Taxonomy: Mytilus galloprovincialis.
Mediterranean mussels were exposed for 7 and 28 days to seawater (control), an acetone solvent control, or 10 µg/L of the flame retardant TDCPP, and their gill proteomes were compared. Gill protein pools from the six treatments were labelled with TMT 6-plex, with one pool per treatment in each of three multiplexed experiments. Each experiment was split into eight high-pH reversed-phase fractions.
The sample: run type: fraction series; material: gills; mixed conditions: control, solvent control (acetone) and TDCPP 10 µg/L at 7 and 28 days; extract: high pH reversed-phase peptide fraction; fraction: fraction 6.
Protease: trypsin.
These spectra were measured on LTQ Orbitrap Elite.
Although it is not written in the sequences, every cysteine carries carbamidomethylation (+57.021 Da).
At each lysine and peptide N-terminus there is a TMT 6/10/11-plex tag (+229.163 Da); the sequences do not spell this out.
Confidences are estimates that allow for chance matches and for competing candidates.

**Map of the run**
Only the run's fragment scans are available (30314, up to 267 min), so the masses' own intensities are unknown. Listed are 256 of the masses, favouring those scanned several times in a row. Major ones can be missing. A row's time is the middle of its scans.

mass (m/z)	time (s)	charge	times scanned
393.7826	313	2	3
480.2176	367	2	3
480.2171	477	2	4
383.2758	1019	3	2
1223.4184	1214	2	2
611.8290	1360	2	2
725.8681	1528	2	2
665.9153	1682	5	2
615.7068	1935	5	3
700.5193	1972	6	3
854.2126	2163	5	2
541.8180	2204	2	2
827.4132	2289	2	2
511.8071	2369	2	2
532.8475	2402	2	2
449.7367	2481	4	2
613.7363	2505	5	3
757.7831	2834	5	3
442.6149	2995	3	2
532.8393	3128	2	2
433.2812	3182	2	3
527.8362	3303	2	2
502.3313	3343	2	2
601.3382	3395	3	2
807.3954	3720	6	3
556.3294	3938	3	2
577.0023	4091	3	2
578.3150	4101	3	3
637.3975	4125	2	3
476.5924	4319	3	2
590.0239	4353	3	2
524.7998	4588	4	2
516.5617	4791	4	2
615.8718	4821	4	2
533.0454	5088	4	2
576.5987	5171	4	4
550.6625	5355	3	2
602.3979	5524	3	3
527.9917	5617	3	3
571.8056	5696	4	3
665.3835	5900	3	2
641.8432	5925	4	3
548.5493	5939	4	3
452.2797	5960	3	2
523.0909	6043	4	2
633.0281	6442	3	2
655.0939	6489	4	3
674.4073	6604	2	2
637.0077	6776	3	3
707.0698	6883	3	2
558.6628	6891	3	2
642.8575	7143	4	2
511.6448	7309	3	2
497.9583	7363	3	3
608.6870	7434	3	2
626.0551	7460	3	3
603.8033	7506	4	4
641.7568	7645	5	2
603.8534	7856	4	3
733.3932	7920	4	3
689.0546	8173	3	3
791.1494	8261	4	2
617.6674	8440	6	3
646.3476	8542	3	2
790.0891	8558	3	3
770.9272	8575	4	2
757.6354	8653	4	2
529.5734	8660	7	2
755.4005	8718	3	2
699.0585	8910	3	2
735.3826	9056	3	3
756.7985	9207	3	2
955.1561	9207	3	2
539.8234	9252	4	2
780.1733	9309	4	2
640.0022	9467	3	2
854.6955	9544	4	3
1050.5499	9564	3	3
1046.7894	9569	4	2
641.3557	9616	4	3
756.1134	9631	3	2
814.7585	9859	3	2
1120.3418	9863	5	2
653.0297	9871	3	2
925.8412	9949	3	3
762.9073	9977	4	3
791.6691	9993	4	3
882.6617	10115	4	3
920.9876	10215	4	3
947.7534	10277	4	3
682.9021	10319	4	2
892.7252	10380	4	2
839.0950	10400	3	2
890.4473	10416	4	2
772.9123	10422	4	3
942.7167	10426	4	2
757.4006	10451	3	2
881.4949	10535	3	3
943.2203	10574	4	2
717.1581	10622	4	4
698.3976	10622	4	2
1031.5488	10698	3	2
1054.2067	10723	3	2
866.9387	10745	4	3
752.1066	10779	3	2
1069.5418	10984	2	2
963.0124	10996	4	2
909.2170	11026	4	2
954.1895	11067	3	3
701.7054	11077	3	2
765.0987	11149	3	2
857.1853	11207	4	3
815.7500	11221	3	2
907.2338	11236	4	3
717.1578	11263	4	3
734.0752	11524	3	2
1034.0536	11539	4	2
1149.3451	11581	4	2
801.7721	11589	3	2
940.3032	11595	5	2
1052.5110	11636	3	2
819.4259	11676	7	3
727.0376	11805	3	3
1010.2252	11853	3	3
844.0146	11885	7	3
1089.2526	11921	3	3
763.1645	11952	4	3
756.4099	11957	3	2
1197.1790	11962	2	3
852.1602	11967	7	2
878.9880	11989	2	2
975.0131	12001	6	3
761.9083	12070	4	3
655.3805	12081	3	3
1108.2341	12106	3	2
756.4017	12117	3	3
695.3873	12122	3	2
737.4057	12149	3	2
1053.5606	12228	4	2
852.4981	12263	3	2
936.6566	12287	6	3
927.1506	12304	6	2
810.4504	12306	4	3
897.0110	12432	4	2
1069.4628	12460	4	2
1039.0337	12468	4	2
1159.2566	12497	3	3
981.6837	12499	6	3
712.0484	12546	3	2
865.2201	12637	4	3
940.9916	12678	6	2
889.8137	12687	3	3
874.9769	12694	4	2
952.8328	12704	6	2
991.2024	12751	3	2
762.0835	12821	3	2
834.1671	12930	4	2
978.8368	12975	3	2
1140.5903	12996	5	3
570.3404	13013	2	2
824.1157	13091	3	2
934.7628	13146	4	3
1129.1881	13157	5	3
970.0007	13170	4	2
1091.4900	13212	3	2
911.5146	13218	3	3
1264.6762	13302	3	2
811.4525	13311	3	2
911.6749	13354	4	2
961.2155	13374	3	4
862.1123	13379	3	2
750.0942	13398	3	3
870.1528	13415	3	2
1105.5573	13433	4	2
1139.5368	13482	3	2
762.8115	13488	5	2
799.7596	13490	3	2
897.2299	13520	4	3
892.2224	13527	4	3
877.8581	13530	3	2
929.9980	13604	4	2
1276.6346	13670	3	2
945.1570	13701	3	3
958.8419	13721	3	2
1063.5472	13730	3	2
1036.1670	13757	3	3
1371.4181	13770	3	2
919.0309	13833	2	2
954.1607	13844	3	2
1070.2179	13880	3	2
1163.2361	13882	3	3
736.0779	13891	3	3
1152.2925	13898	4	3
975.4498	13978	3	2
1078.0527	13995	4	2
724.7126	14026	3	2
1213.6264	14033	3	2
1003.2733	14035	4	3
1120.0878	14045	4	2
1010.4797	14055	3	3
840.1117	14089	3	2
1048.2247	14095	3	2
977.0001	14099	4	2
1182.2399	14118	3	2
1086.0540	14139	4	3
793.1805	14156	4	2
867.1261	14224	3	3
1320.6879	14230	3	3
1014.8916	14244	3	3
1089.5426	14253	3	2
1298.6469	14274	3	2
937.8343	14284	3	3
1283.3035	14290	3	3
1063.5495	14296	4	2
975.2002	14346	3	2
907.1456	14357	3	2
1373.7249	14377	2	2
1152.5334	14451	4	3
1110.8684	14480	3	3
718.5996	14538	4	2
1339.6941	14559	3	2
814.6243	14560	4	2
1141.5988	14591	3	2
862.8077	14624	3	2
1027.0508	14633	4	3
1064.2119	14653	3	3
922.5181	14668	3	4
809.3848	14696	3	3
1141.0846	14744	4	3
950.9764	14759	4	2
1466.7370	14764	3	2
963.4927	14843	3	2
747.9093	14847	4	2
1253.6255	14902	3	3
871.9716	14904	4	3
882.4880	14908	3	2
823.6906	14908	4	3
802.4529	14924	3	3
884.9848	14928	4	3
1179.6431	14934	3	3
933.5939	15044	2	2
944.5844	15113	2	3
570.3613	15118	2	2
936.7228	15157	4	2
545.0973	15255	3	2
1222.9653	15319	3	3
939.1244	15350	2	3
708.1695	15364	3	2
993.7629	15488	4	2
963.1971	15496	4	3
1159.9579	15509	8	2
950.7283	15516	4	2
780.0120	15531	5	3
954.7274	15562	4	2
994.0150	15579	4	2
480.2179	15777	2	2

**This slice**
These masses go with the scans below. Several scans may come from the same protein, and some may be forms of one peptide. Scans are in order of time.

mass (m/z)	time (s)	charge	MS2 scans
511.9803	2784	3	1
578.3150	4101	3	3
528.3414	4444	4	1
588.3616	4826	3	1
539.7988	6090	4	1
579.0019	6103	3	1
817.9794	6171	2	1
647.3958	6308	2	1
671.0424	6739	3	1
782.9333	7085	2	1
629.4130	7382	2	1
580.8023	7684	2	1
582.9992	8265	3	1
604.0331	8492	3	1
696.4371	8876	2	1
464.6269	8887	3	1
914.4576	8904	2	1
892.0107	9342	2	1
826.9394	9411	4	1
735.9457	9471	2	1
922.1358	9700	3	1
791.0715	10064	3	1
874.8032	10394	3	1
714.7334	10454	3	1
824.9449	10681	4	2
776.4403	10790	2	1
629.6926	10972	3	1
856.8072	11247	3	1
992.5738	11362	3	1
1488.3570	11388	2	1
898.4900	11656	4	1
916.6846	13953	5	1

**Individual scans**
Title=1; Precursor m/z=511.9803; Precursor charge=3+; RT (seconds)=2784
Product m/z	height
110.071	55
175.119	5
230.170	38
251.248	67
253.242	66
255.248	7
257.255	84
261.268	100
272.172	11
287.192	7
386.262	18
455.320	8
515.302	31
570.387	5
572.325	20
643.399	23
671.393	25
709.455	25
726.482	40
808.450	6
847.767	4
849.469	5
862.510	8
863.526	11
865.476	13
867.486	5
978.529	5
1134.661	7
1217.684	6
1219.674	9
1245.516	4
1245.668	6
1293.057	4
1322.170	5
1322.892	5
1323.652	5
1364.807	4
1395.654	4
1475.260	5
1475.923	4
Fragment annotation:
| m/z | ion |
|---|---|
| 175.119 | y1 |
| 272.172 | y2 |
| 726.482 | y4 |
| 1134.661 | y8 |
| 287.192 | b1 |
| 515.302 | b3 |
| 572.325 | b4 |
| 671.393 | b5 |
| 808.450 | b6 |
| 709.455 | y4-NH3 |
| 643.399 | a5 |
| 110.071 | H immonium |
| 230.170 | whole tag |
Proposed sequence: GIN(deam)GVHPKPR, confident
Protein: Large ribosomal subunit protein uL30 (MGAL_10B033177, A0A8B6E6I0)

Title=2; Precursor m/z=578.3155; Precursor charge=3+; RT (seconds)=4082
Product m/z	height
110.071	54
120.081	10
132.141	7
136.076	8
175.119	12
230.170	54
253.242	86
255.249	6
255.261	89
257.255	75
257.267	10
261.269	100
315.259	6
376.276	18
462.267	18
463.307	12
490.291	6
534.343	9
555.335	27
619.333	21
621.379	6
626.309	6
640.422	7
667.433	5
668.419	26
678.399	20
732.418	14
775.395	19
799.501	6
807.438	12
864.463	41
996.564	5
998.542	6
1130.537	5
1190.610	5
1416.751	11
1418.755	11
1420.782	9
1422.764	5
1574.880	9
Fragment annotation:
| m/z | ion |
|---|---|
| 376.276 | y1 |
| 463.307 | y2 |
| 534.343 | y3 |
| 621.379 | y4 |
| 678.399 | y5 |
| 807.438 | y6 |
| 864.463 | y7 |
| 490.291 | b2 |
| 619.333 | b3 |
| 732.418 | b4 |
| 555.335 | b3-CH4SO |
| 668.419 | b4-CH4SO |
| 315.259 | a1 |
| 110.071 | H immonium |
| 230.170 | whole tag |
Proposed sequence: LM(ox)ELHGEGSASK, confident
Protein: Small ribosomal subunit protein eS1 (MGAL_10B057105, A0A8B6CX88)

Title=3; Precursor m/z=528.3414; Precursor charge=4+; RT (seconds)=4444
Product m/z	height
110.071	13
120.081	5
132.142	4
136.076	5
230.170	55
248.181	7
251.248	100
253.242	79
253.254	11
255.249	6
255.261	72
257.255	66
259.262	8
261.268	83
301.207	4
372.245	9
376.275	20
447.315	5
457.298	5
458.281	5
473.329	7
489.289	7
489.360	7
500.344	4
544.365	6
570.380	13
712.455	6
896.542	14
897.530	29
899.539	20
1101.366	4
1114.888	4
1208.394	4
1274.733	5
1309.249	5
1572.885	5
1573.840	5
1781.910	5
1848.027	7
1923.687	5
Fragment annotation: none made
Proposed sequence: unassigned

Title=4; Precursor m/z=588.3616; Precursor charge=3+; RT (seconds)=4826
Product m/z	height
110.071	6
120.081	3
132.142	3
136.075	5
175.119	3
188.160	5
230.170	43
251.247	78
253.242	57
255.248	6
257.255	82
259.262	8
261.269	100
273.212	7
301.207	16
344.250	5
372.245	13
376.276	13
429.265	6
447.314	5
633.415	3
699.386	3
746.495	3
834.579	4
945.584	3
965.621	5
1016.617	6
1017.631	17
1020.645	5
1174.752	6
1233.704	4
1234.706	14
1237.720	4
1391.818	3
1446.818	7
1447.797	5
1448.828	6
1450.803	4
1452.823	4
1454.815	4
Fragment annotation:
| m/z | ion |
|---|---|
| 376.276 | y1 |
| 834.579 | y3 |
| 965.621 | y4 |
| 1391.818 | y8 |
| 301.207 | b1 |
| 372.245 | b2 |
| 699.386 | b5 |
| 273.212 | a1 |
| 344.250 | a2 |
| 230.170 | whole tag |
Proposed sequence: AAPETVMTKK, fairly confident
Protein: Cytochrome-b5 reductase (MGAL_10B082588, A0A8B6CY63)

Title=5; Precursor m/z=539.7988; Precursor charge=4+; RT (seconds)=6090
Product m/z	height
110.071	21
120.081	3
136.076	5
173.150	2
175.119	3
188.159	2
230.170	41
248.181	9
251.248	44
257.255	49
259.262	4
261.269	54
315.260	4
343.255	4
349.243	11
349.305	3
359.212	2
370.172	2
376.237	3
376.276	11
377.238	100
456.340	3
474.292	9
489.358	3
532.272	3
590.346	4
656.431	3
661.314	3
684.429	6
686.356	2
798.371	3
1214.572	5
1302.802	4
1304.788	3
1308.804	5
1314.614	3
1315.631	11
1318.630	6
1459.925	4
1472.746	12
Fragment annotation:
| m/z | ion |
|---|---|
| 532.272 | y4 |
| 661.314 | y5 |
| 798.371 | y6 |
| 686.356 | y9(2+) |
| 1472.746 | y10 |
| 377.238 | b1 |
| 474.292 | b2 |
| 684.429 | b4 |
| 349.243 | a1 |
| 656.431 | a4 |
| 110.071 | H immonium |
| 120.081 | F immonium |
| 230.170 | whole tag |
Proposed sequence: FPPLTSEKHERDEL, confident
Protein: Carboxylic ester hydrolase (MGAL_10B003787, A0A8B6FDR5)

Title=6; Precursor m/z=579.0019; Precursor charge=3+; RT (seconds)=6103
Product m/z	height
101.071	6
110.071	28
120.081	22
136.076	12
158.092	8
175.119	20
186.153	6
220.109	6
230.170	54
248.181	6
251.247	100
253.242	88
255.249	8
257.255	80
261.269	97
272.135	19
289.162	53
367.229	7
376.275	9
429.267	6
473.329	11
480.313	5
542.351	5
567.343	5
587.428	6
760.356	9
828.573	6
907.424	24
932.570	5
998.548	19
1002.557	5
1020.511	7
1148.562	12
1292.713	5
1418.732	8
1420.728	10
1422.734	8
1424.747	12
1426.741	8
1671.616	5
Fragment annotation:
| m/z | ion |
|---|---|
| 175.119 | y1 |
| 289.162 | y2 |
| 760.356 | y6 |
| 907.424 | y7 |
| 1020.511 | y8 |
| 1148.562 | y9 |
| 587.428 | b1 |
| 828.573 | b3 |
| 158.092 | y1-NH3 |
| 272.135 | y2-NH3 |
| 101.071 | Q immonium |
| 120.081 | F immonium |
| 230.170 | whole tag |
Proposed sequence: KQLFNIEDNR, confident
Protein: EF-hand domain-containing protein (MGAL_10B057495, A0A8B6G050)

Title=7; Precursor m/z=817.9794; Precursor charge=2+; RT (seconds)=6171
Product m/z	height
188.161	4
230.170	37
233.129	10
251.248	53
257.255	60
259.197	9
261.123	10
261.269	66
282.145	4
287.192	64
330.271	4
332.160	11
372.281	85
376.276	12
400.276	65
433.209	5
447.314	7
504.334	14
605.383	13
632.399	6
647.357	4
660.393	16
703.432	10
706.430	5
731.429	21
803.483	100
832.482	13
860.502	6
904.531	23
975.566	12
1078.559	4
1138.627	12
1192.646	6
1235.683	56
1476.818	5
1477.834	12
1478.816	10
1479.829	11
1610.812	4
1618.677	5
Fragment annotation:
| m/z | ion |
|---|---|
| 376.276 | y1 |
| 447.314 | y2 |
| 504.334 | y3 |
| 605.383 | y4 |
| 706.430 | y5 |
| 803.483 | y6 |
| 904.531 | y7 |
| 975.566 | y8 |
| 1138.627 | y9 |
| 1235.683 | y10 |
| 287.192 | b1 |
| 400.276 | b2 |
| 660.393 | b4 |
| 731.429 | b5 |
| 832.482 | b6 |
| 259.197 | a1 |
| 372.281 | a2 |
| 632.399 | a4 |
| 703.432 | a5 |
| 233.129 | int. PY-CO |
| 261.123 | int. PY |
| 332.160 | int. PYA |
| 433.209 | int. PYAT |
| 230.170 | whole tag |
Proposed sequence: GIPYATPTTGAK, confident
Protein: Carboxylic ester hydrolase (MGAL_10B003787, A0A8B6FDR5)

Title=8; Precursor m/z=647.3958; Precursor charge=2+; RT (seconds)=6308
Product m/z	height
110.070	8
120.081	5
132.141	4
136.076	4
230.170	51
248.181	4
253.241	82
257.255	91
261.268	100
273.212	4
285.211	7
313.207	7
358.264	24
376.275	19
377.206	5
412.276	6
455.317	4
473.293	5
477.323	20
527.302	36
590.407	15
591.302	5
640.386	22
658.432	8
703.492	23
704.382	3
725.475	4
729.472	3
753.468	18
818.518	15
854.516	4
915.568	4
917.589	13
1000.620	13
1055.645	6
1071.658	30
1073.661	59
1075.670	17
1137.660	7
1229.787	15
Fragment annotation:
| m/z | ion |
|---|---|
| 376.275 | y1 |
| 477.323 | y2 |
| 590.407 | y3 |
| 703.492 | y4 |
| 818.518 | y5 |
| 917.589 | y6 |
| 377.206 | b1 |
| 591.302 | b3 |
| 704.382 | b4 |
| 358.264 | y1-H2O |
| 412.276 | b2-CH4SO |
| 527.302 | b3-CH4SO |
| 640.386 | b4-CH4SO |
| 753.468 | b5-CH4SO |
| 854.516 | b6-CH4SO |
| 230.170 | whole tag |
Proposed sequence: M(ox)VDIITK, confident
Protein: Small ribosomal subunit protein eS1 (MGAL_10B057105, A0A8B6CX88)

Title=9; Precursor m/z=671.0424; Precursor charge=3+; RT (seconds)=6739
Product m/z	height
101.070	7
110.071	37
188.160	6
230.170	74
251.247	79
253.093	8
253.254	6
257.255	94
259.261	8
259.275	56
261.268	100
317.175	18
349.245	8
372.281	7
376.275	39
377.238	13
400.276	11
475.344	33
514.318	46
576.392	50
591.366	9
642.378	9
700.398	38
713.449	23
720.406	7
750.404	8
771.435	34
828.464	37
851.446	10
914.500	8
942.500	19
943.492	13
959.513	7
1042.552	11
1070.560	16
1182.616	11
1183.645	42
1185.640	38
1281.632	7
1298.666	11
Fragment annotation:
| m/z | ion |
|---|---|
| 376.275 | y1 |
| 475.344 | y2 |
| 576.392 | y3 |
| 713.449 | y4 |
| 400.276 | b2 |
| 514.318 | b3 |
| 700.398 | b4 |
| 771.435 | b5 |
| 828.464 | b6 |
| 942.500 | b7 |
| 1070.560 | b8 |
| 1183.645 | b9 |
| 1298.666 | b10 |
| 1281.632 | b10-NH3 |
| 372.281 | a2 |
| 914.500 | a7 |
| 253.093 | int. DH |
| 101.070 | Q immonium |
| 110.071 | H immonium |
| 230.170 | whole tag |
Proposed sequence: GLNWAGNQIDHTVK, confident
Protein: Ricin B lectin domain-containing protein (MGAL_10B003374, A0A8B6CVW7)
Probably co-isolated: FIMESGAK/2 at m/z 670.89, with y4 591.366, y5 720.406, b4 750.404, y6 851.446

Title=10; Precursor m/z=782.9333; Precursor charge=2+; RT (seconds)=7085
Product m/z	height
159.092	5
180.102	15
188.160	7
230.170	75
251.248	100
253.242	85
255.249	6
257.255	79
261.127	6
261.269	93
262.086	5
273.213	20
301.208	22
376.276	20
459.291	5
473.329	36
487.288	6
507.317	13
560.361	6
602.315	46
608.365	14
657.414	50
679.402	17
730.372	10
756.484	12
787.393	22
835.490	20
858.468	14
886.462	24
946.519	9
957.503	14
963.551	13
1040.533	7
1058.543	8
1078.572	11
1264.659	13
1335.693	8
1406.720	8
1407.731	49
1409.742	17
Fragment annotation:
| m/z | ion |
|---|---|
| 376.276 | y1 |
| 507.317 | y2 |
| 608.365 | y3 |
| 679.402 | y4 |
| 835.490 | y6 |
| 963.551 | y7 |
| 1078.572 | y8 |
| 1264.659 | y9 |
| 301.208 | b1 |
| 487.288 | b2 |
| 602.315 | b3 |
| 730.372 | b4 |
| 787.393 | b5 |
| 886.462 | b6 |
| 957.503 | b7 |
| 1058.543 | b8 |
| 946.519 | y7-NH3 |
| 1040.533 | b8-H2O |
| 273.213 | a1 |
| 459.291 | a2 |
| 858.468 | a6 |
| 159.092 | W immonium |
| 230.170 | whole tag |
Proposed sequence: AWDQGVATMK, confident
Protein: peptidylprolyl isomerase (MGAL_10B081789, A0A8B6G566)

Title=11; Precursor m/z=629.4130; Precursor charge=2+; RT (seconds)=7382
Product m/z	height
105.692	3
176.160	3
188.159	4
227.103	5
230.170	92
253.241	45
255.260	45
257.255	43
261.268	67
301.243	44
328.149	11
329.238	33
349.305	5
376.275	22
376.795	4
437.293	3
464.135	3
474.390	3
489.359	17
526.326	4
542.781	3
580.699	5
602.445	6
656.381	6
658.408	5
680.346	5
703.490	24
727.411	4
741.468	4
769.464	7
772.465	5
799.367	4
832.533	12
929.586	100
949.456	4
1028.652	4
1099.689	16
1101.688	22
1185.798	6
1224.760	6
Fragment annotation:
| m/z | ion |
|---|---|
| 376.275 | y1 |
| 489.359 | y2 |
| 602.445 | y3 |
| 703.490 | y4 |
| 832.533 | y5 |
| 929.586 | y6 |
| 329.238 | b1 |
| 656.381 | b4 |
| 769.464 | b5 |
| 301.243 | a1 |
| 741.468 | a5 |
| 328.149 | int. PET |
| 230.170 | whole tag |
Proposed sequence: VPETLLK, confident
Protein: Large ribosomal subunit protein uL30 (MGAL_10B033177, A0A8B6E6I0)

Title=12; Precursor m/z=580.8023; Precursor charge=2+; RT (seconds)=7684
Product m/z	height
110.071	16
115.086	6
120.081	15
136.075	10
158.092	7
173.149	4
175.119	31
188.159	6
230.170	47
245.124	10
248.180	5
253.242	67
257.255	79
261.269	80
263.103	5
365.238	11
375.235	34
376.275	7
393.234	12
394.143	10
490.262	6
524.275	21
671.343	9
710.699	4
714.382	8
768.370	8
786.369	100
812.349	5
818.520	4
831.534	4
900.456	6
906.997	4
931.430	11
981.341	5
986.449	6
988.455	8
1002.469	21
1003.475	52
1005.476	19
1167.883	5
Fragment annotation:
| m/z | ion |
|---|---|
| 175.119 | y1 |
| 375.235 | y3 |
| 490.262 | y4 |
| 768.370 | y6 |
| 393.234 | b1 |
| 524.275 | b2 |
| 671.343 | b3 |
| 786.369 | b4 |
| 158.092 | y1-NH3 |
| 245.124 | y2-NH3 |
| 365.238 | a1 |
| 394.143 | int. MFD |
| 120.081 | F immonium |
| 136.075 | Y immonium |
| 230.170 | whole tag |
Proposed sequence: YMFDISR, confident
Protein: Carboxylic ester hydrolase (MGAL_10B003787, A0A8B6FDR5)

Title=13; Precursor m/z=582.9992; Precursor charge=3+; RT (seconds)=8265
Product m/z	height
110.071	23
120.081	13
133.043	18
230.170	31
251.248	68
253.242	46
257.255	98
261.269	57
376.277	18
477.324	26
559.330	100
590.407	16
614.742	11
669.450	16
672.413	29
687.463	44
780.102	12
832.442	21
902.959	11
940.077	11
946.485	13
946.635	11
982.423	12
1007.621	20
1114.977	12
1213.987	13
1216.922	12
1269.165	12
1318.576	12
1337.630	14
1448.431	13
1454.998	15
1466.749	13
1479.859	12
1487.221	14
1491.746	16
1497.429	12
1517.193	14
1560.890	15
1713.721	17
Fragment annotation:
| m/z | ion |
|---|---|
| 376.277 | y1 |
| 477.324 | y2 |
| 590.407 | y3 |
| 687.463 | y4 |
| 559.330 | b3 |
| 672.413 | b4 |
| 832.442 | b5 |
| 946.485 | b6 |
| 669.450 | y4-H2O |
| 133.043 | C(cam) immonium |
| 230.170 | whole tag |
Proposed sequence: TIDLCNNPLTK, confident
Protein: UDP-glucose:glycoprotein glucosyltransferase (MGAL_10B055210, A0A8B6CDP2)

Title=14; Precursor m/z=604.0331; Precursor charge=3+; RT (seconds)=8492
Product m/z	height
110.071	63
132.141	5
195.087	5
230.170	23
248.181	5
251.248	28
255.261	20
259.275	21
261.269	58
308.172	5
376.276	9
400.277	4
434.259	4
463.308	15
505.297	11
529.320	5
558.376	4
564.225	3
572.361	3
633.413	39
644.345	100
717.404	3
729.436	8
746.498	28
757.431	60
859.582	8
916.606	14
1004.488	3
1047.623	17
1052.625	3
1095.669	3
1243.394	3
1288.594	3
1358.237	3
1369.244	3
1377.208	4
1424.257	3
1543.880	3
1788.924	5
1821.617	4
Fragment annotation:
| m/z | ion |
|---|---|
| 376.276 | y1 |
| 463.308 | y2 |
| 633.413 | y4 |
| 746.498 | y5 |
| 859.582 | y6 |
| 916.606 | y7 |
| 400.277 | b2 |
| 529.320 | b3 |
| 644.345 | b4 |
| 757.431 | b5 |
| 558.376 | y3-H2O |
| 729.436 | a5 |
| 195.087 | int. HG |
| 308.172 | int. IHG |
| 110.071 | H immonium |
| 230.170 | whole tag |
Proposed sequence: AVEDIHGLIGLSK, confident
Protein: Eukaryotic translation initiation factor 3 subunit A (MGAL_10B047468, A0A8B6EYI6)

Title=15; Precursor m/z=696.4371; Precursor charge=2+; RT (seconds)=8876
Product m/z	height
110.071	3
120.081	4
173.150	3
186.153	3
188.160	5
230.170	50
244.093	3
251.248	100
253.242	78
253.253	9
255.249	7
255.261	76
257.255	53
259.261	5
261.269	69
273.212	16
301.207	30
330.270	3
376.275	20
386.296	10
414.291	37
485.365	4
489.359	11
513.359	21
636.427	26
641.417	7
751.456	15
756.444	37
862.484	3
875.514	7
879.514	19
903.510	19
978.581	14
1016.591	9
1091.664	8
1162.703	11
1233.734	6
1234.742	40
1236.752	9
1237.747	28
Fragment annotation:
| m/z | ion |
|---|---|
| 376.275 | y1 |
| 489.359 | y2 |
| 636.427 | y3 |
| 751.456 | y4 |
| 879.514 | y5 |
| 978.581 | y6 |
| 1091.664 | y7 |
| 301.207 | b1 |
| 414.291 | b2 |
| 513.359 | b3 |
| 641.417 | b4 |
| 756.444 | b5 |
| 903.510 | b6 |
| 1016.591 | b7 |
| 862.484 | y5-NH3 |
| 273.212 | a1 |
| 386.296 | a2 |
| 485.365 | a3 |
| 875.514 | a6 |
| 120.081 | F immonium |
| 230.170 | whole tag |
Proposed sequence: ALVQDFIK, confident
Protein: Protein TBATA (MGAL_10B048686, A0A8B6BVV3)

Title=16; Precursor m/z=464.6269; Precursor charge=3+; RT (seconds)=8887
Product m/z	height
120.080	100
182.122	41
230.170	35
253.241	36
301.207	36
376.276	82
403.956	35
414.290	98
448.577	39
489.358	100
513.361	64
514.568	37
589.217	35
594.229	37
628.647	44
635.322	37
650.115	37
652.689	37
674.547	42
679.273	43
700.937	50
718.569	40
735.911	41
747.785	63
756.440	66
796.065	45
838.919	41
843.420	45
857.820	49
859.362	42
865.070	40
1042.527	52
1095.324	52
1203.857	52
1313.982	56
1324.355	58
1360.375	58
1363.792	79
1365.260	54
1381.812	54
Same neutral mass as scan 15, in a different charge state and at about the same time. Recurring here: that scan's b1, b2, b3, b5, y1 and y2.
Fragment annotation:
| m/z | ion |
|---|---|
| 376.276 | y1 |
| 489.358 | y2 |
| 301.207 | b1 |
| 414.290 | b2 |
| 513.361 | b3 |
| 756.440 | b5 |
| 120.080 | F immonium |
| 230.170 | whole tag |
Proposed sequence: ALVQDFIK, confident
Protein: Protein TBATA (MGAL_10B048686, A0A8B6BVV3)

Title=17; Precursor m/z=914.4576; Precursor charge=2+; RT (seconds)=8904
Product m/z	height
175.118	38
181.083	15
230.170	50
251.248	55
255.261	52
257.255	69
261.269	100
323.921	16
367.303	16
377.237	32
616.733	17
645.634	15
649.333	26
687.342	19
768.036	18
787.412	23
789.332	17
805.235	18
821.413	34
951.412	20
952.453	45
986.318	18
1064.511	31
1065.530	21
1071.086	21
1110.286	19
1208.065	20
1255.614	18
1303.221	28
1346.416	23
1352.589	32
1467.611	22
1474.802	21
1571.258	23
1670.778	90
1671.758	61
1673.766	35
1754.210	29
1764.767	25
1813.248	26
Fragment annotation:
| m/z | ion |
|---|---|
| 175.118 | y1 |
| 649.333 | y5 |
| 1064.511 | y9 |
| 1352.589 | y11 |
| 377.237 | b1 |
| 821.413 | b5 |
| 952.453 | b6 |
| 1065.530 | b7 |
| 230.170 | whole tag |
Proposed sequence: FVCQGMLNPYVDR, fairly confident
Protein: Carboxylic ester hydrolase (MGAL_10B003787, A0A8B6FDR5)

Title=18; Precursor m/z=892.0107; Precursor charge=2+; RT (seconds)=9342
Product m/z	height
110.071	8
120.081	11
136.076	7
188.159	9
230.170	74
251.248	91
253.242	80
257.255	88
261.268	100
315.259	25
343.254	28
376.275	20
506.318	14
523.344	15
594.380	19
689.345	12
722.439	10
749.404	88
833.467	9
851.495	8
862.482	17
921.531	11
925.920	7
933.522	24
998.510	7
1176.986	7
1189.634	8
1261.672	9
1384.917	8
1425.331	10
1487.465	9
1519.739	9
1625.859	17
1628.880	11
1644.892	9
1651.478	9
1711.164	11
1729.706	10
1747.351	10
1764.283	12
Fragment annotation:
| m/z | ion |
|---|---|
| 376.275 | y1 |
| 523.344 | y2 |
| 594.380 | y3 |
| 722.439 | y4 |
| 921.531 | y6 |
| 343.254 | b1 |
| 506.318 | b2 |
| 749.404 | b4 |
| 862.482 | b5 |
| 933.522 | b6 |
| 1189.634 | b8 |
| 833.467 | y5-NH3 |
| 315.259 | a1 |
| 120.081 | F immonium |
| 136.076 | Y immonium |
| 230.170 | whole tag |
Proposed sequence: LYQDIAQQAFK, confident
Protein: Eukaryotic translation initiation factor 3 subunit A (MGAL_10B047468, A0A8B6EYI6)

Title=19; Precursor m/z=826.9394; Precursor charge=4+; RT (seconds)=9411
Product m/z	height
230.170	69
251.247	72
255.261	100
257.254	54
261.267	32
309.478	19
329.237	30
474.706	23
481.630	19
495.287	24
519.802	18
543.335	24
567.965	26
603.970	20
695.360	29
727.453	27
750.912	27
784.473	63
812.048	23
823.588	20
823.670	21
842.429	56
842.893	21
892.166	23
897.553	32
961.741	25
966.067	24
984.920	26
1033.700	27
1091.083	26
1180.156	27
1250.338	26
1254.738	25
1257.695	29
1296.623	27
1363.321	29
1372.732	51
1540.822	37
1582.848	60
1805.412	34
Fragment annotation: none made
Proposed sequence: unassigned

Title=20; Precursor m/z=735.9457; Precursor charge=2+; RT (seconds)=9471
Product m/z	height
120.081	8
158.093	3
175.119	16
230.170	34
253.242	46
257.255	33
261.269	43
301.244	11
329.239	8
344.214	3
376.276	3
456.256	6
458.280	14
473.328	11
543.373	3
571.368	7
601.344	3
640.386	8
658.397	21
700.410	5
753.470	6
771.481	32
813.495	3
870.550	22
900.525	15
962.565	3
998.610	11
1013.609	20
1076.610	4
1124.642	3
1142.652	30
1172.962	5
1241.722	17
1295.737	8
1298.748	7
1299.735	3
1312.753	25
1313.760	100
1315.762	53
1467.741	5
Fragment annotation:
| m/z | ion |
|---|---|
| 175.119 | y1 |
| 601.344 | y5 |
| 700.410 | y6 |
| 813.495 | y7 |
| 900.525 | y8 |
| 1013.609 | y9 |
| 1142.652 | y10 |
| 329.239 | b1 |
| 458.280 | b2 |
| 571.368 | b3 |
| 658.397 | b4 |
| 771.481 | b5 |
| 870.550 | b6 |
| 998.610 | b7 |
| 158.093 | y1-NH3 |
| 456.256 | y4-NH3 |
| 1124.642 | y10-H2O |
| 640.386 | b4-H2O |
| 753.470 | b5-H2O |
| 301.244 | a1 |
| 543.373 | a3 |
| 230.170 | whole tag |
Proposed sequence: VELSLVQNALR, confident
Protein: EF-hand domain-containing protein (MGAL_10B057495, A0A8B6G050)

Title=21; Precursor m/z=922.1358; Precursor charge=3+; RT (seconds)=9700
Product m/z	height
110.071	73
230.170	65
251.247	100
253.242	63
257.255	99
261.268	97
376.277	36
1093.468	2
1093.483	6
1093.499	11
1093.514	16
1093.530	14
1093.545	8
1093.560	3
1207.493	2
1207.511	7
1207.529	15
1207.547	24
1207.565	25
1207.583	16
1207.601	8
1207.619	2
Fragment annotation: none made
Proposed sequence: unknown

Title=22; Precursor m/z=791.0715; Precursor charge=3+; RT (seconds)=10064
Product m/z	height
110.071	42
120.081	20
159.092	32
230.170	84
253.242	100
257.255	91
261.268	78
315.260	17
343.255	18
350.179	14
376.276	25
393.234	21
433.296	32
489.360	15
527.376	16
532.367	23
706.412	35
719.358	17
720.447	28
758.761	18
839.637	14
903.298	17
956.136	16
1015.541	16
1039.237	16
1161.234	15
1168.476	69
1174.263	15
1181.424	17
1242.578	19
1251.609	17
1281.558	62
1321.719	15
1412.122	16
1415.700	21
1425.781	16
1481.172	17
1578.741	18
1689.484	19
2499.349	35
Fragment annotation:
| m/z | ion |
|---|---|
| 376.276 | y1 |
| 433.296 | y2 |
| 532.367 | y3 |
| 720.447 | y5 |
| 393.234 | b1 |
| 719.358 | b5 |
| 1168.476 | b9 |
| 1281.558 | b10 |
| 159.092 | W immonium |
| 230.170 | whole tag |
Proposed sequence: YPGGDCSSDIWLASTVGK, fairly confident
Protein: Selenium-binding protein 1 (MGAL_10B044391, A0A8B6CP85)

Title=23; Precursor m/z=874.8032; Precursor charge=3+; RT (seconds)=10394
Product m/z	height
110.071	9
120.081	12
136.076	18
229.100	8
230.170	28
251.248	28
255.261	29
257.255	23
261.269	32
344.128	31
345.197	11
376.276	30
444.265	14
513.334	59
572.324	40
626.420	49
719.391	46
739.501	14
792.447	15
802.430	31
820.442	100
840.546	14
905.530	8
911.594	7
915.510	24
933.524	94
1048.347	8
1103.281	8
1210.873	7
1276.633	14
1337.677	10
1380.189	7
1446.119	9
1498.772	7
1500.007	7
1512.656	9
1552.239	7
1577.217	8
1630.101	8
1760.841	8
Fragment annotation:
| m/z | ion |
|---|---|
| 376.276 | y1 |
| 513.334 | y2 |
| 626.420 | y3 |
| 739.501 | y4 |
| 840.546 | y5 |
| 911.594 | y6 |
| 345.197 | b1 |
| 444.265 | b2 |
| 572.324 | b3 |
| 719.391 | b4 |
| 820.442 | b5 |
| 933.524 | b6 |
| 1276.633 | b9 |
| 802.430 | b5-H2O |
| 915.510 | b6-H2O |
| 792.447 | a5 |
| 905.530 | a6 |
| 229.100 | int. PM |
| 344.128 | int. PMD |
| 110.071 | H immonium |
| 120.081 | F immonium |
| 136.076 | Y immonium |
| 230.170 | whole tag |
Proposed sequence: DVQFTLPMDYSANATILHK, confident
Protein: N-acetyl-D-glucosamine kinase (MGAL_10B071973, A0A8B6CSN9)

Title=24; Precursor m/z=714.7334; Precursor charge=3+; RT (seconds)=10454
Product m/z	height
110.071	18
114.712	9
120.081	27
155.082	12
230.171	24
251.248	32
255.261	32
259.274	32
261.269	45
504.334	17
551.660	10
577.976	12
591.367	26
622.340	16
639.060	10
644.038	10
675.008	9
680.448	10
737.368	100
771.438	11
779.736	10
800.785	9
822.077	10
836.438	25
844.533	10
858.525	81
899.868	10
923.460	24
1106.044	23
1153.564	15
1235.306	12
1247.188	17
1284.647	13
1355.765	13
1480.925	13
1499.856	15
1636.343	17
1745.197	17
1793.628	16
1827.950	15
Fragment annotation:
| m/z | ion |
|---|---|
| 504.334 | y2 |
| 591.367 | y3 |
| 858.525 | y6 |
| 622.340 | b4 |
| 737.368 | b5 |
| 836.438 | b6 |
| 923.460 | b7 |
| 1153.564 | b9-H2O |
| 155.082 | int. PG |
| 120.081 | F immonium |
| 230.171 | whole tag |
Proposed sequence: GTYADVSFTLPGLSQK, fairly confident
Protein: Tyrosine-protein kinase ephrin type A/B receptor-like domain-containing protein (MGAL_10B092396B, A0A8B6CB28)

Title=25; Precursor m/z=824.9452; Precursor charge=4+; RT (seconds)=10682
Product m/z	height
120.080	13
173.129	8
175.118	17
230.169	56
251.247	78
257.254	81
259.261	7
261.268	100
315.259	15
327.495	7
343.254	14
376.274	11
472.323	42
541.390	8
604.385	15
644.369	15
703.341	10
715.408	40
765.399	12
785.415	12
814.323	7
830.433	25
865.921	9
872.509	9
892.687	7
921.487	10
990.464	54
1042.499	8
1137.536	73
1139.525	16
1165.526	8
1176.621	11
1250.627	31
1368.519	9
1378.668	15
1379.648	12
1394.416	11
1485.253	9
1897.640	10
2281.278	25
Fragment annotation:
| m/z | ion |
|---|---|
| 175.118 | y1 |
| 472.323 | y4 |
| 644.369 | y6 |
| 715.408 | y7 |
| 830.433 | y8 |
| 990.464 | y9 |
| 1137.536 | y10 |
| 1378.668 | y12 |
| 703.341 | b5 |
| 120.080 | F immonium |
| 230.169 | whole tag |
Proposed sequence: GASEEKDKLCLQLFCDAGDILAR, fairly confident
Protein: N-acetyl-D-glucosamine kinase (MGAL_10B071973, A0A8B6CSN9)

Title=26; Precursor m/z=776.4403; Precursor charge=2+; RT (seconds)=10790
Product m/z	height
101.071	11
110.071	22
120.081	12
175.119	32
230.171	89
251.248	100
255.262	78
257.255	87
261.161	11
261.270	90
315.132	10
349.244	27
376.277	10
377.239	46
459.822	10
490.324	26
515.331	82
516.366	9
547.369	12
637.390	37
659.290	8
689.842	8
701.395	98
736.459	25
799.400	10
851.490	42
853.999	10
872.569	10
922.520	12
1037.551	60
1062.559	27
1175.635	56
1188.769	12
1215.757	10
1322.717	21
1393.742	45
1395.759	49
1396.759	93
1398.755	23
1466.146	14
Fragment annotation:
| m/z | ion |
|---|---|
| 175.119 | y1 |
| 515.331 | y4 |
| 701.395 | y6 |
| 1062.559 | y9 |
| 1175.635 | y10 |
| 377.239 | b1 |
| 490.324 | b2 |
| 637.390 | b3 |
| 736.459 | b4 |
| 851.490 | b5 |
| 922.520 | b6 |
| 1037.551 | b7 |
| 799.400 | y7-NH3 |
| 349.244 | a1 |
| 261.161 | int. IF |
| 315.132 | int. ADQ |
| 101.071 | Q immonium |
| 120.081 | F immonium |
| 230.171 | whole tag |
Proposed sequence: FIFVDADQIVR, confident
Protein: UDP-glucose:glycoprotein glucosyltransferase (MGAL_10B055210, A0A8B6CDP2)

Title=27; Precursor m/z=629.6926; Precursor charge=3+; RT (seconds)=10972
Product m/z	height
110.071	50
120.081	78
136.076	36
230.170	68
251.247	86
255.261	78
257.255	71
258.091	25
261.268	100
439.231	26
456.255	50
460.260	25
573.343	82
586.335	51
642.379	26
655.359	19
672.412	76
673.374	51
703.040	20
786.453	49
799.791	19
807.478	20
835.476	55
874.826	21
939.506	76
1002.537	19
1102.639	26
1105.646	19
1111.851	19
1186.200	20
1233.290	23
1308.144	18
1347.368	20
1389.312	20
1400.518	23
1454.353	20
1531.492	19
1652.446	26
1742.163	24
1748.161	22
Fragment annotation:
| m/z | ion |
|---|---|
| 456.255 | y4 |
| 939.506 | y8 |
| 460.260 | b2 |
| 573.343 | b3 |
| 672.412 | b4 |
| 835.476 | b5 |
| 439.231 | y4-NH3 |
| 807.478 | a5 |
| 136.076 | Y immonium |
| 230.170 | whole tag |
Proposed sequence: ETLVYIPCIIPPSR, fairly confident
Protein: Selenium-binding protein 1 (MGAL_10B044391, A0A8B6CP85)

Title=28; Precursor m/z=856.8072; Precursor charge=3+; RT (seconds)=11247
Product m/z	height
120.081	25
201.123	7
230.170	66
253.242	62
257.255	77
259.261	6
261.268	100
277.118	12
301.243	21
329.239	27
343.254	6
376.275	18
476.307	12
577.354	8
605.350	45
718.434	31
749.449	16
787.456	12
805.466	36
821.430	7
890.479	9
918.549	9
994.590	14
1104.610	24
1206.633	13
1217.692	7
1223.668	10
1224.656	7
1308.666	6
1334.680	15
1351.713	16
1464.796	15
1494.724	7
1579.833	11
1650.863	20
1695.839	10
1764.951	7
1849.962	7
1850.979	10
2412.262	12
Fragment annotation:
| m/z | ion |
|---|---|
| 376.275 | y1 |
| 994.590 | y6 |
| 1223.668 | y8 |
| 1351.713 | y9 |
| 1464.796 | y10 |
| 1579.833 | y11 |
| 1650.863 | y12 |
| 1850.979 | y14 |
| 329.239 | b1 |
| 476.307 | b2 |
| 605.350 | b3 |
| 718.434 | b4 |
| 805.466 | b5 |
| 918.549 | b6 |
| 1104.610 | b8 |
| 1217.692 | b9 |
| 749.449 | y4-NH3 |
| 1206.633 | y8-NH3 |
| 1334.680 | y9-NH3 |
| 787.456 | b5-H2O |
| 301.243 | a1 |
| 577.354 | a3 |
| 201.123 | int. IS |
| 277.118 | int. FE |
| 120.081 | F immonium |
| 230.170 | whole tag |
Proposed sequence: VFEISLADLQNDEVSFRK, confident
Protein: Small ribosomal subunit protein eS1 (MGAL_10B057105, A0A8B6CX88)

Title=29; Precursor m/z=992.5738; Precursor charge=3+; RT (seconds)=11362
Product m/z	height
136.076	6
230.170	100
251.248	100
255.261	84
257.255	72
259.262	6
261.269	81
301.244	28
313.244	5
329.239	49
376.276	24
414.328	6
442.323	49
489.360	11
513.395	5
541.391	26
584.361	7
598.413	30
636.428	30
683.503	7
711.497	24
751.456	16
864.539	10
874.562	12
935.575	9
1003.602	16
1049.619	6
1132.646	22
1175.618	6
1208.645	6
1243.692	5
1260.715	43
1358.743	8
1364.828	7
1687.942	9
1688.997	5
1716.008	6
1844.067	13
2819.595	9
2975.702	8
Fragment annotation:
| m/z | ion |
|---|---|
| 376.276 | y1 |
| 489.360 | y2 |
| 636.428 | y3 |
| 751.456 | y4 |
| 864.539 | y5 |
| 935.575 | y6 |
| 1049.619 | y7 |
| 1260.715 | y9 |
| 1844.067 | y12 |
| 329.239 | b1 |
| 442.323 | b2 |
| 541.391 | b3 |
| 598.413 | b4 |
| 711.497 | b5 |
| 874.562 | b6 |
| 1003.602 | b7 |
| 1132.646 | b8 |
| 1358.743 | b10 |
| 1716.008 | b11 |
| 1243.692 | y9-NH3 |
| 301.244 | a1 |
| 414.328 | a2 |
| 513.395 | a3 |
| 683.503 | a5 |
| 2975.702 | precursor |
| 584.361 | int. PEK |
| 136.076 | Y immonium |
| 230.170 | whole tag |
Proposed sequence: VLVGLYEEPEKPNNALDFLK, confident
Protein: c-Myc-binding protein (MGAL_10B092677, A0A8B6GPL4)

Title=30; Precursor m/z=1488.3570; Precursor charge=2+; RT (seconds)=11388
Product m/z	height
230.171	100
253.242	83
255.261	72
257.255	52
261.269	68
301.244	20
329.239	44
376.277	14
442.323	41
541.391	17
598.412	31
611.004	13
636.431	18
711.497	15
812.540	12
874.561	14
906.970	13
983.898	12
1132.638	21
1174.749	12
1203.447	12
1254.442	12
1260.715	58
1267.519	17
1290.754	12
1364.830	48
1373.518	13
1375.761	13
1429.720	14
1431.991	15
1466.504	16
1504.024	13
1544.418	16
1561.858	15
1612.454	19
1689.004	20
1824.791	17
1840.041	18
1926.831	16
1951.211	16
Same neutral mass as scan 29, at another charge and at about the same time. Recurring here: scan 29's b3, b4, b5, b6, b8, y1, y3 and y9.
Fragment annotation:
| m/z | ion |
|---|---|
| 376.277 | y1 |
| 636.431 | y3 |
| 1260.715 | y9 |
| 329.239 | b1 |
| 442.323 | b2 |
| 541.391 | b3 |
| 598.412 | b4 |
| 711.497 | b5 |
| 874.561 | b6 |
| 1132.638 | b8 |
| 301.244 | a1 |
| 230.171 | whole tag |
Proposed sequence: VLVGLYEEPEKPNNALDFLK, confident
Protein: c-Myc-binding protein (MGAL_10B092677, A0A8B6GPL4)

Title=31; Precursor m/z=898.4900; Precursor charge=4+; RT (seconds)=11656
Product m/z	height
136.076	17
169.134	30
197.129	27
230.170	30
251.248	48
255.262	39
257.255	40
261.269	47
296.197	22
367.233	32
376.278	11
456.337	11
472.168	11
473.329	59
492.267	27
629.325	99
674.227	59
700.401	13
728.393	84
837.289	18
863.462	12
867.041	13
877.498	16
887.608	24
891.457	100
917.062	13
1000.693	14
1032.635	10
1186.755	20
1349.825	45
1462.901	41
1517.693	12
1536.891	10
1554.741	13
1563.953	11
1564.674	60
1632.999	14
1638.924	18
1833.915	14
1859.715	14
Fragment annotation:
| m/z | ion |
|---|---|
| 376.278 | y1 |
| 473.329 | y2 |
| 887.608 | y4 |
| 1000.693 | y5 |
| 1186.755 | y7 |
| 1349.825 | y8 |
| 1462.901 | y9 |
| 1632.999 | y11 |
| 492.267 | b2 |
| 629.325 | b3 |
| 728.393 | b4 |
| 891.457 | b5 |
| 1564.674 | b12 |
| 700.401 | a4 |
| 863.462 | a5 |
| 169.134 | int. VP-CO |
| 197.129 | int. VP |
| 296.197 | int. VPV |
| 367.233 | int. PVVA |
| 472.168 | int. PGSDD |
| 136.076 | Y immonium |
| 230.170 | whole tag |
Proposed sequence: FDHVYPGSDDSDVPVVAVLYGELGKPK, confident
Protein: UDP-glucose:glycoprotein glucosyltransferase (MGAL_10B055210, A0A8B6CDP2)

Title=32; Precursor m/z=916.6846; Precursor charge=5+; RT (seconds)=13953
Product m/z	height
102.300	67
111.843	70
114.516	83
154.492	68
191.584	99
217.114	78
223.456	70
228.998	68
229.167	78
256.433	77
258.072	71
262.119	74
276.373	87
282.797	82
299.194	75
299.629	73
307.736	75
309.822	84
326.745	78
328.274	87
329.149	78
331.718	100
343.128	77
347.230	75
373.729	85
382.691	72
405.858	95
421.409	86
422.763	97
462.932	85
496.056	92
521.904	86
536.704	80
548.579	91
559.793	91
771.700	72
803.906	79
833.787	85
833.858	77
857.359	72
Fragment annotation: none made
Proposed sequence: none found

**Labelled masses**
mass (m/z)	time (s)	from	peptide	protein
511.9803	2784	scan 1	GIN(deam)GVHPKPR	Large ribosomal subunit protein uL30 (A0A8B6E6I0)
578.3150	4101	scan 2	LM(ox)ELHGEGSASK	Small ribosomal subunit protein eS1 (A0A8B6CX88)
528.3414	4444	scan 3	unknown	-
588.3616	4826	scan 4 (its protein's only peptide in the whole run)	AAPETVMTKK	Cytochrome-b5 reductase (A0A8B6CY63) (rests on one peptide)
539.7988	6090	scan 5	FPPLTSEKHERDEL	Carboxylic ester hydrolase (A0A8B6FDR5)
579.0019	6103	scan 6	KQLFNIEDNR	EF-hand domain-containing protein (A0A8B6G050)
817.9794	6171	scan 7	GIPYATPTTGAK	Carboxylic ester hydrolase (A0A8B6FDR5)
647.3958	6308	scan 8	M(ox)VDIITK	Small ribosomal subunit protein eS1 (A0A8B6CX88)
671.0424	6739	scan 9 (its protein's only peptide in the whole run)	GLNWAGNQIDHTVK	Ricin B lectin domain-containing protein (A0A8B6CVW7) (rests on one peptide)
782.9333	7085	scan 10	AWDQGVATMK	peptidylprolyl isomerase (A0A8B6G566)
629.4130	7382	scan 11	VPETLLK	Large ribosomal subunit protein uL30 (A0A8B6E6I0)
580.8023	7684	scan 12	YMFDISR	Carboxylic ester hydrolase (A0A8B6FDR5)
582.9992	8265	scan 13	TIDLCNNPLTK	UDP-glucose:glycoprotein glucosyltransferase (A0A8B6CDP2)
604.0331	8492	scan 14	AVEDIHGLIGLSK	Eukaryotic translation initiation factor 3 subunit A (A0A8B6EYI6)
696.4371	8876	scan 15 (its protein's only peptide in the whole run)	ALVQDFIK	Protein TBATA (A0A8B6BVV3) (rests on one peptide)
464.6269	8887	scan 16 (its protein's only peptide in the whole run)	ALVQDFIK	Protein TBATA (A0A8B6BVV3) (rests on one peptide)
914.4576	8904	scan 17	FVCQGMLNPYVDR	Carboxylic ester hydrolase (A0A8B6FDR5)
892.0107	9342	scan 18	LYQDIAQQAFK	Eukaryotic translation initiation factor 3 subunit A (A0A8B6EYI6)
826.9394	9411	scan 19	unknown	-
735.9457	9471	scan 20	VELSLVQNALR	EF-hand domain-containing protein (A0A8B6G050)
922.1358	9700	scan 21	unknown	-
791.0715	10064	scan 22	YPGGDCSSDIWLASTVGK	Selenium-binding protein 1 (A0A8B6CP85)
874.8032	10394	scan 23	DVQFTLPMDYSANATILHK	N-acetyl-D-glucosamine kinase (A0A8B6CSN9)
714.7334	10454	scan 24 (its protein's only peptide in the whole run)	GTYADVSFTLPGLSQK	Tyrosine-protein kinase ephrin type A/B receptor-like domain-containing protein (A0A8B6CB28) (rests on one peptide)
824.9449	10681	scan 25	GASEEKDKLCLQLFCDAGDILAR	N-acetyl-D-glucosamine kinase (A0A8B6CSN9)
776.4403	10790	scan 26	FIFVDADQIVR	UDP-glucose:glycoprotein glucosyltransferase (A0A8B6CDP2)
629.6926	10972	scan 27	ETLVYIPCIIPPSR	Selenium-binding protein 1 (A0A8B6CP85)
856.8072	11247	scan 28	VFEISLADLQNDEVSFRK	Small ribosomal subunit protein eS1 (A0A8B6CX88)
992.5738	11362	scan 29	VLVGLYEEPEKPNNALDFLK	c-Myc-binding protein (A0A8B6GPL4)
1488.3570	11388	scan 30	VLVGLYEEPEKPNNALDFLK	c-Myc-binding protein (A0A8B6GPL4)
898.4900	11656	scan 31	FDHVYPGSDDSDVPVVAVLYGELGKPK	UDP-glucose:glycoprotein glucosyltransferase (A0A8B6CDP2)
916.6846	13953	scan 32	unknown	-

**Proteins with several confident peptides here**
- Scans 1 and 11: 2 peptides of Large ribosomal subunit protein uL30 (MGAL_10B033177, A0A8B6E6I0). These scans cover residues 22-28 and 105-114 of its 256 residues.
- Scans 2, 8 and 28: 3 peptides of Small ribosomal subunit protein eS1 (MGAL_10B057105, A0A8B6CX88). These scans cover residues 49-66, 151-157 and 211-222 of its 246 residues.
- Scans 5, 7, 12 and 17: 4 peptides of Carboxylic ester hydrolase (MGAL_10B003787, A0A8B6FDR5). These scans cover residues 55-66, 378-390, 481-487 and 564-577 of its 577 residues.
- Scans 6 and 20: 2 peptides of EF-hand domain-containing protein (MGAL_10B057495, A0A8B6G050). These scans cover residues 193-202 and 250-260 of its 777 residues.
- Scans 13, 26 and 31: 3 peptides of UDP-glucose:glycoprotein glucosyltransferase (MGAL_10B055210, A0A8B6CDP2). These scans cover residues 165-191, 1323-1333 and 1458-1468 of its 1527 residues.
- Scans 14 and 18: 2 peptides of Eukaryotic translation initiation factor 3 subunit A (MGAL_10B047468, A0A8B6EYI6). These scans cover residues 173-183 and 252-264 of its 921 residues.
- Scans 22 and 27: 2 peptides of Selenium-binding protein 1 (MGAL_10B044391, A0A8B6CP85). These scans cover residues 22-35 and 459-476 of its 479 residues.
- Scans 23 and 25: 2 peptides of N-acetyl-D-glucosamine kinase (MGAL_10B071973, A0A8B6CSN9). These scans cover residues 225-247 and 320-338 of its 341 residues.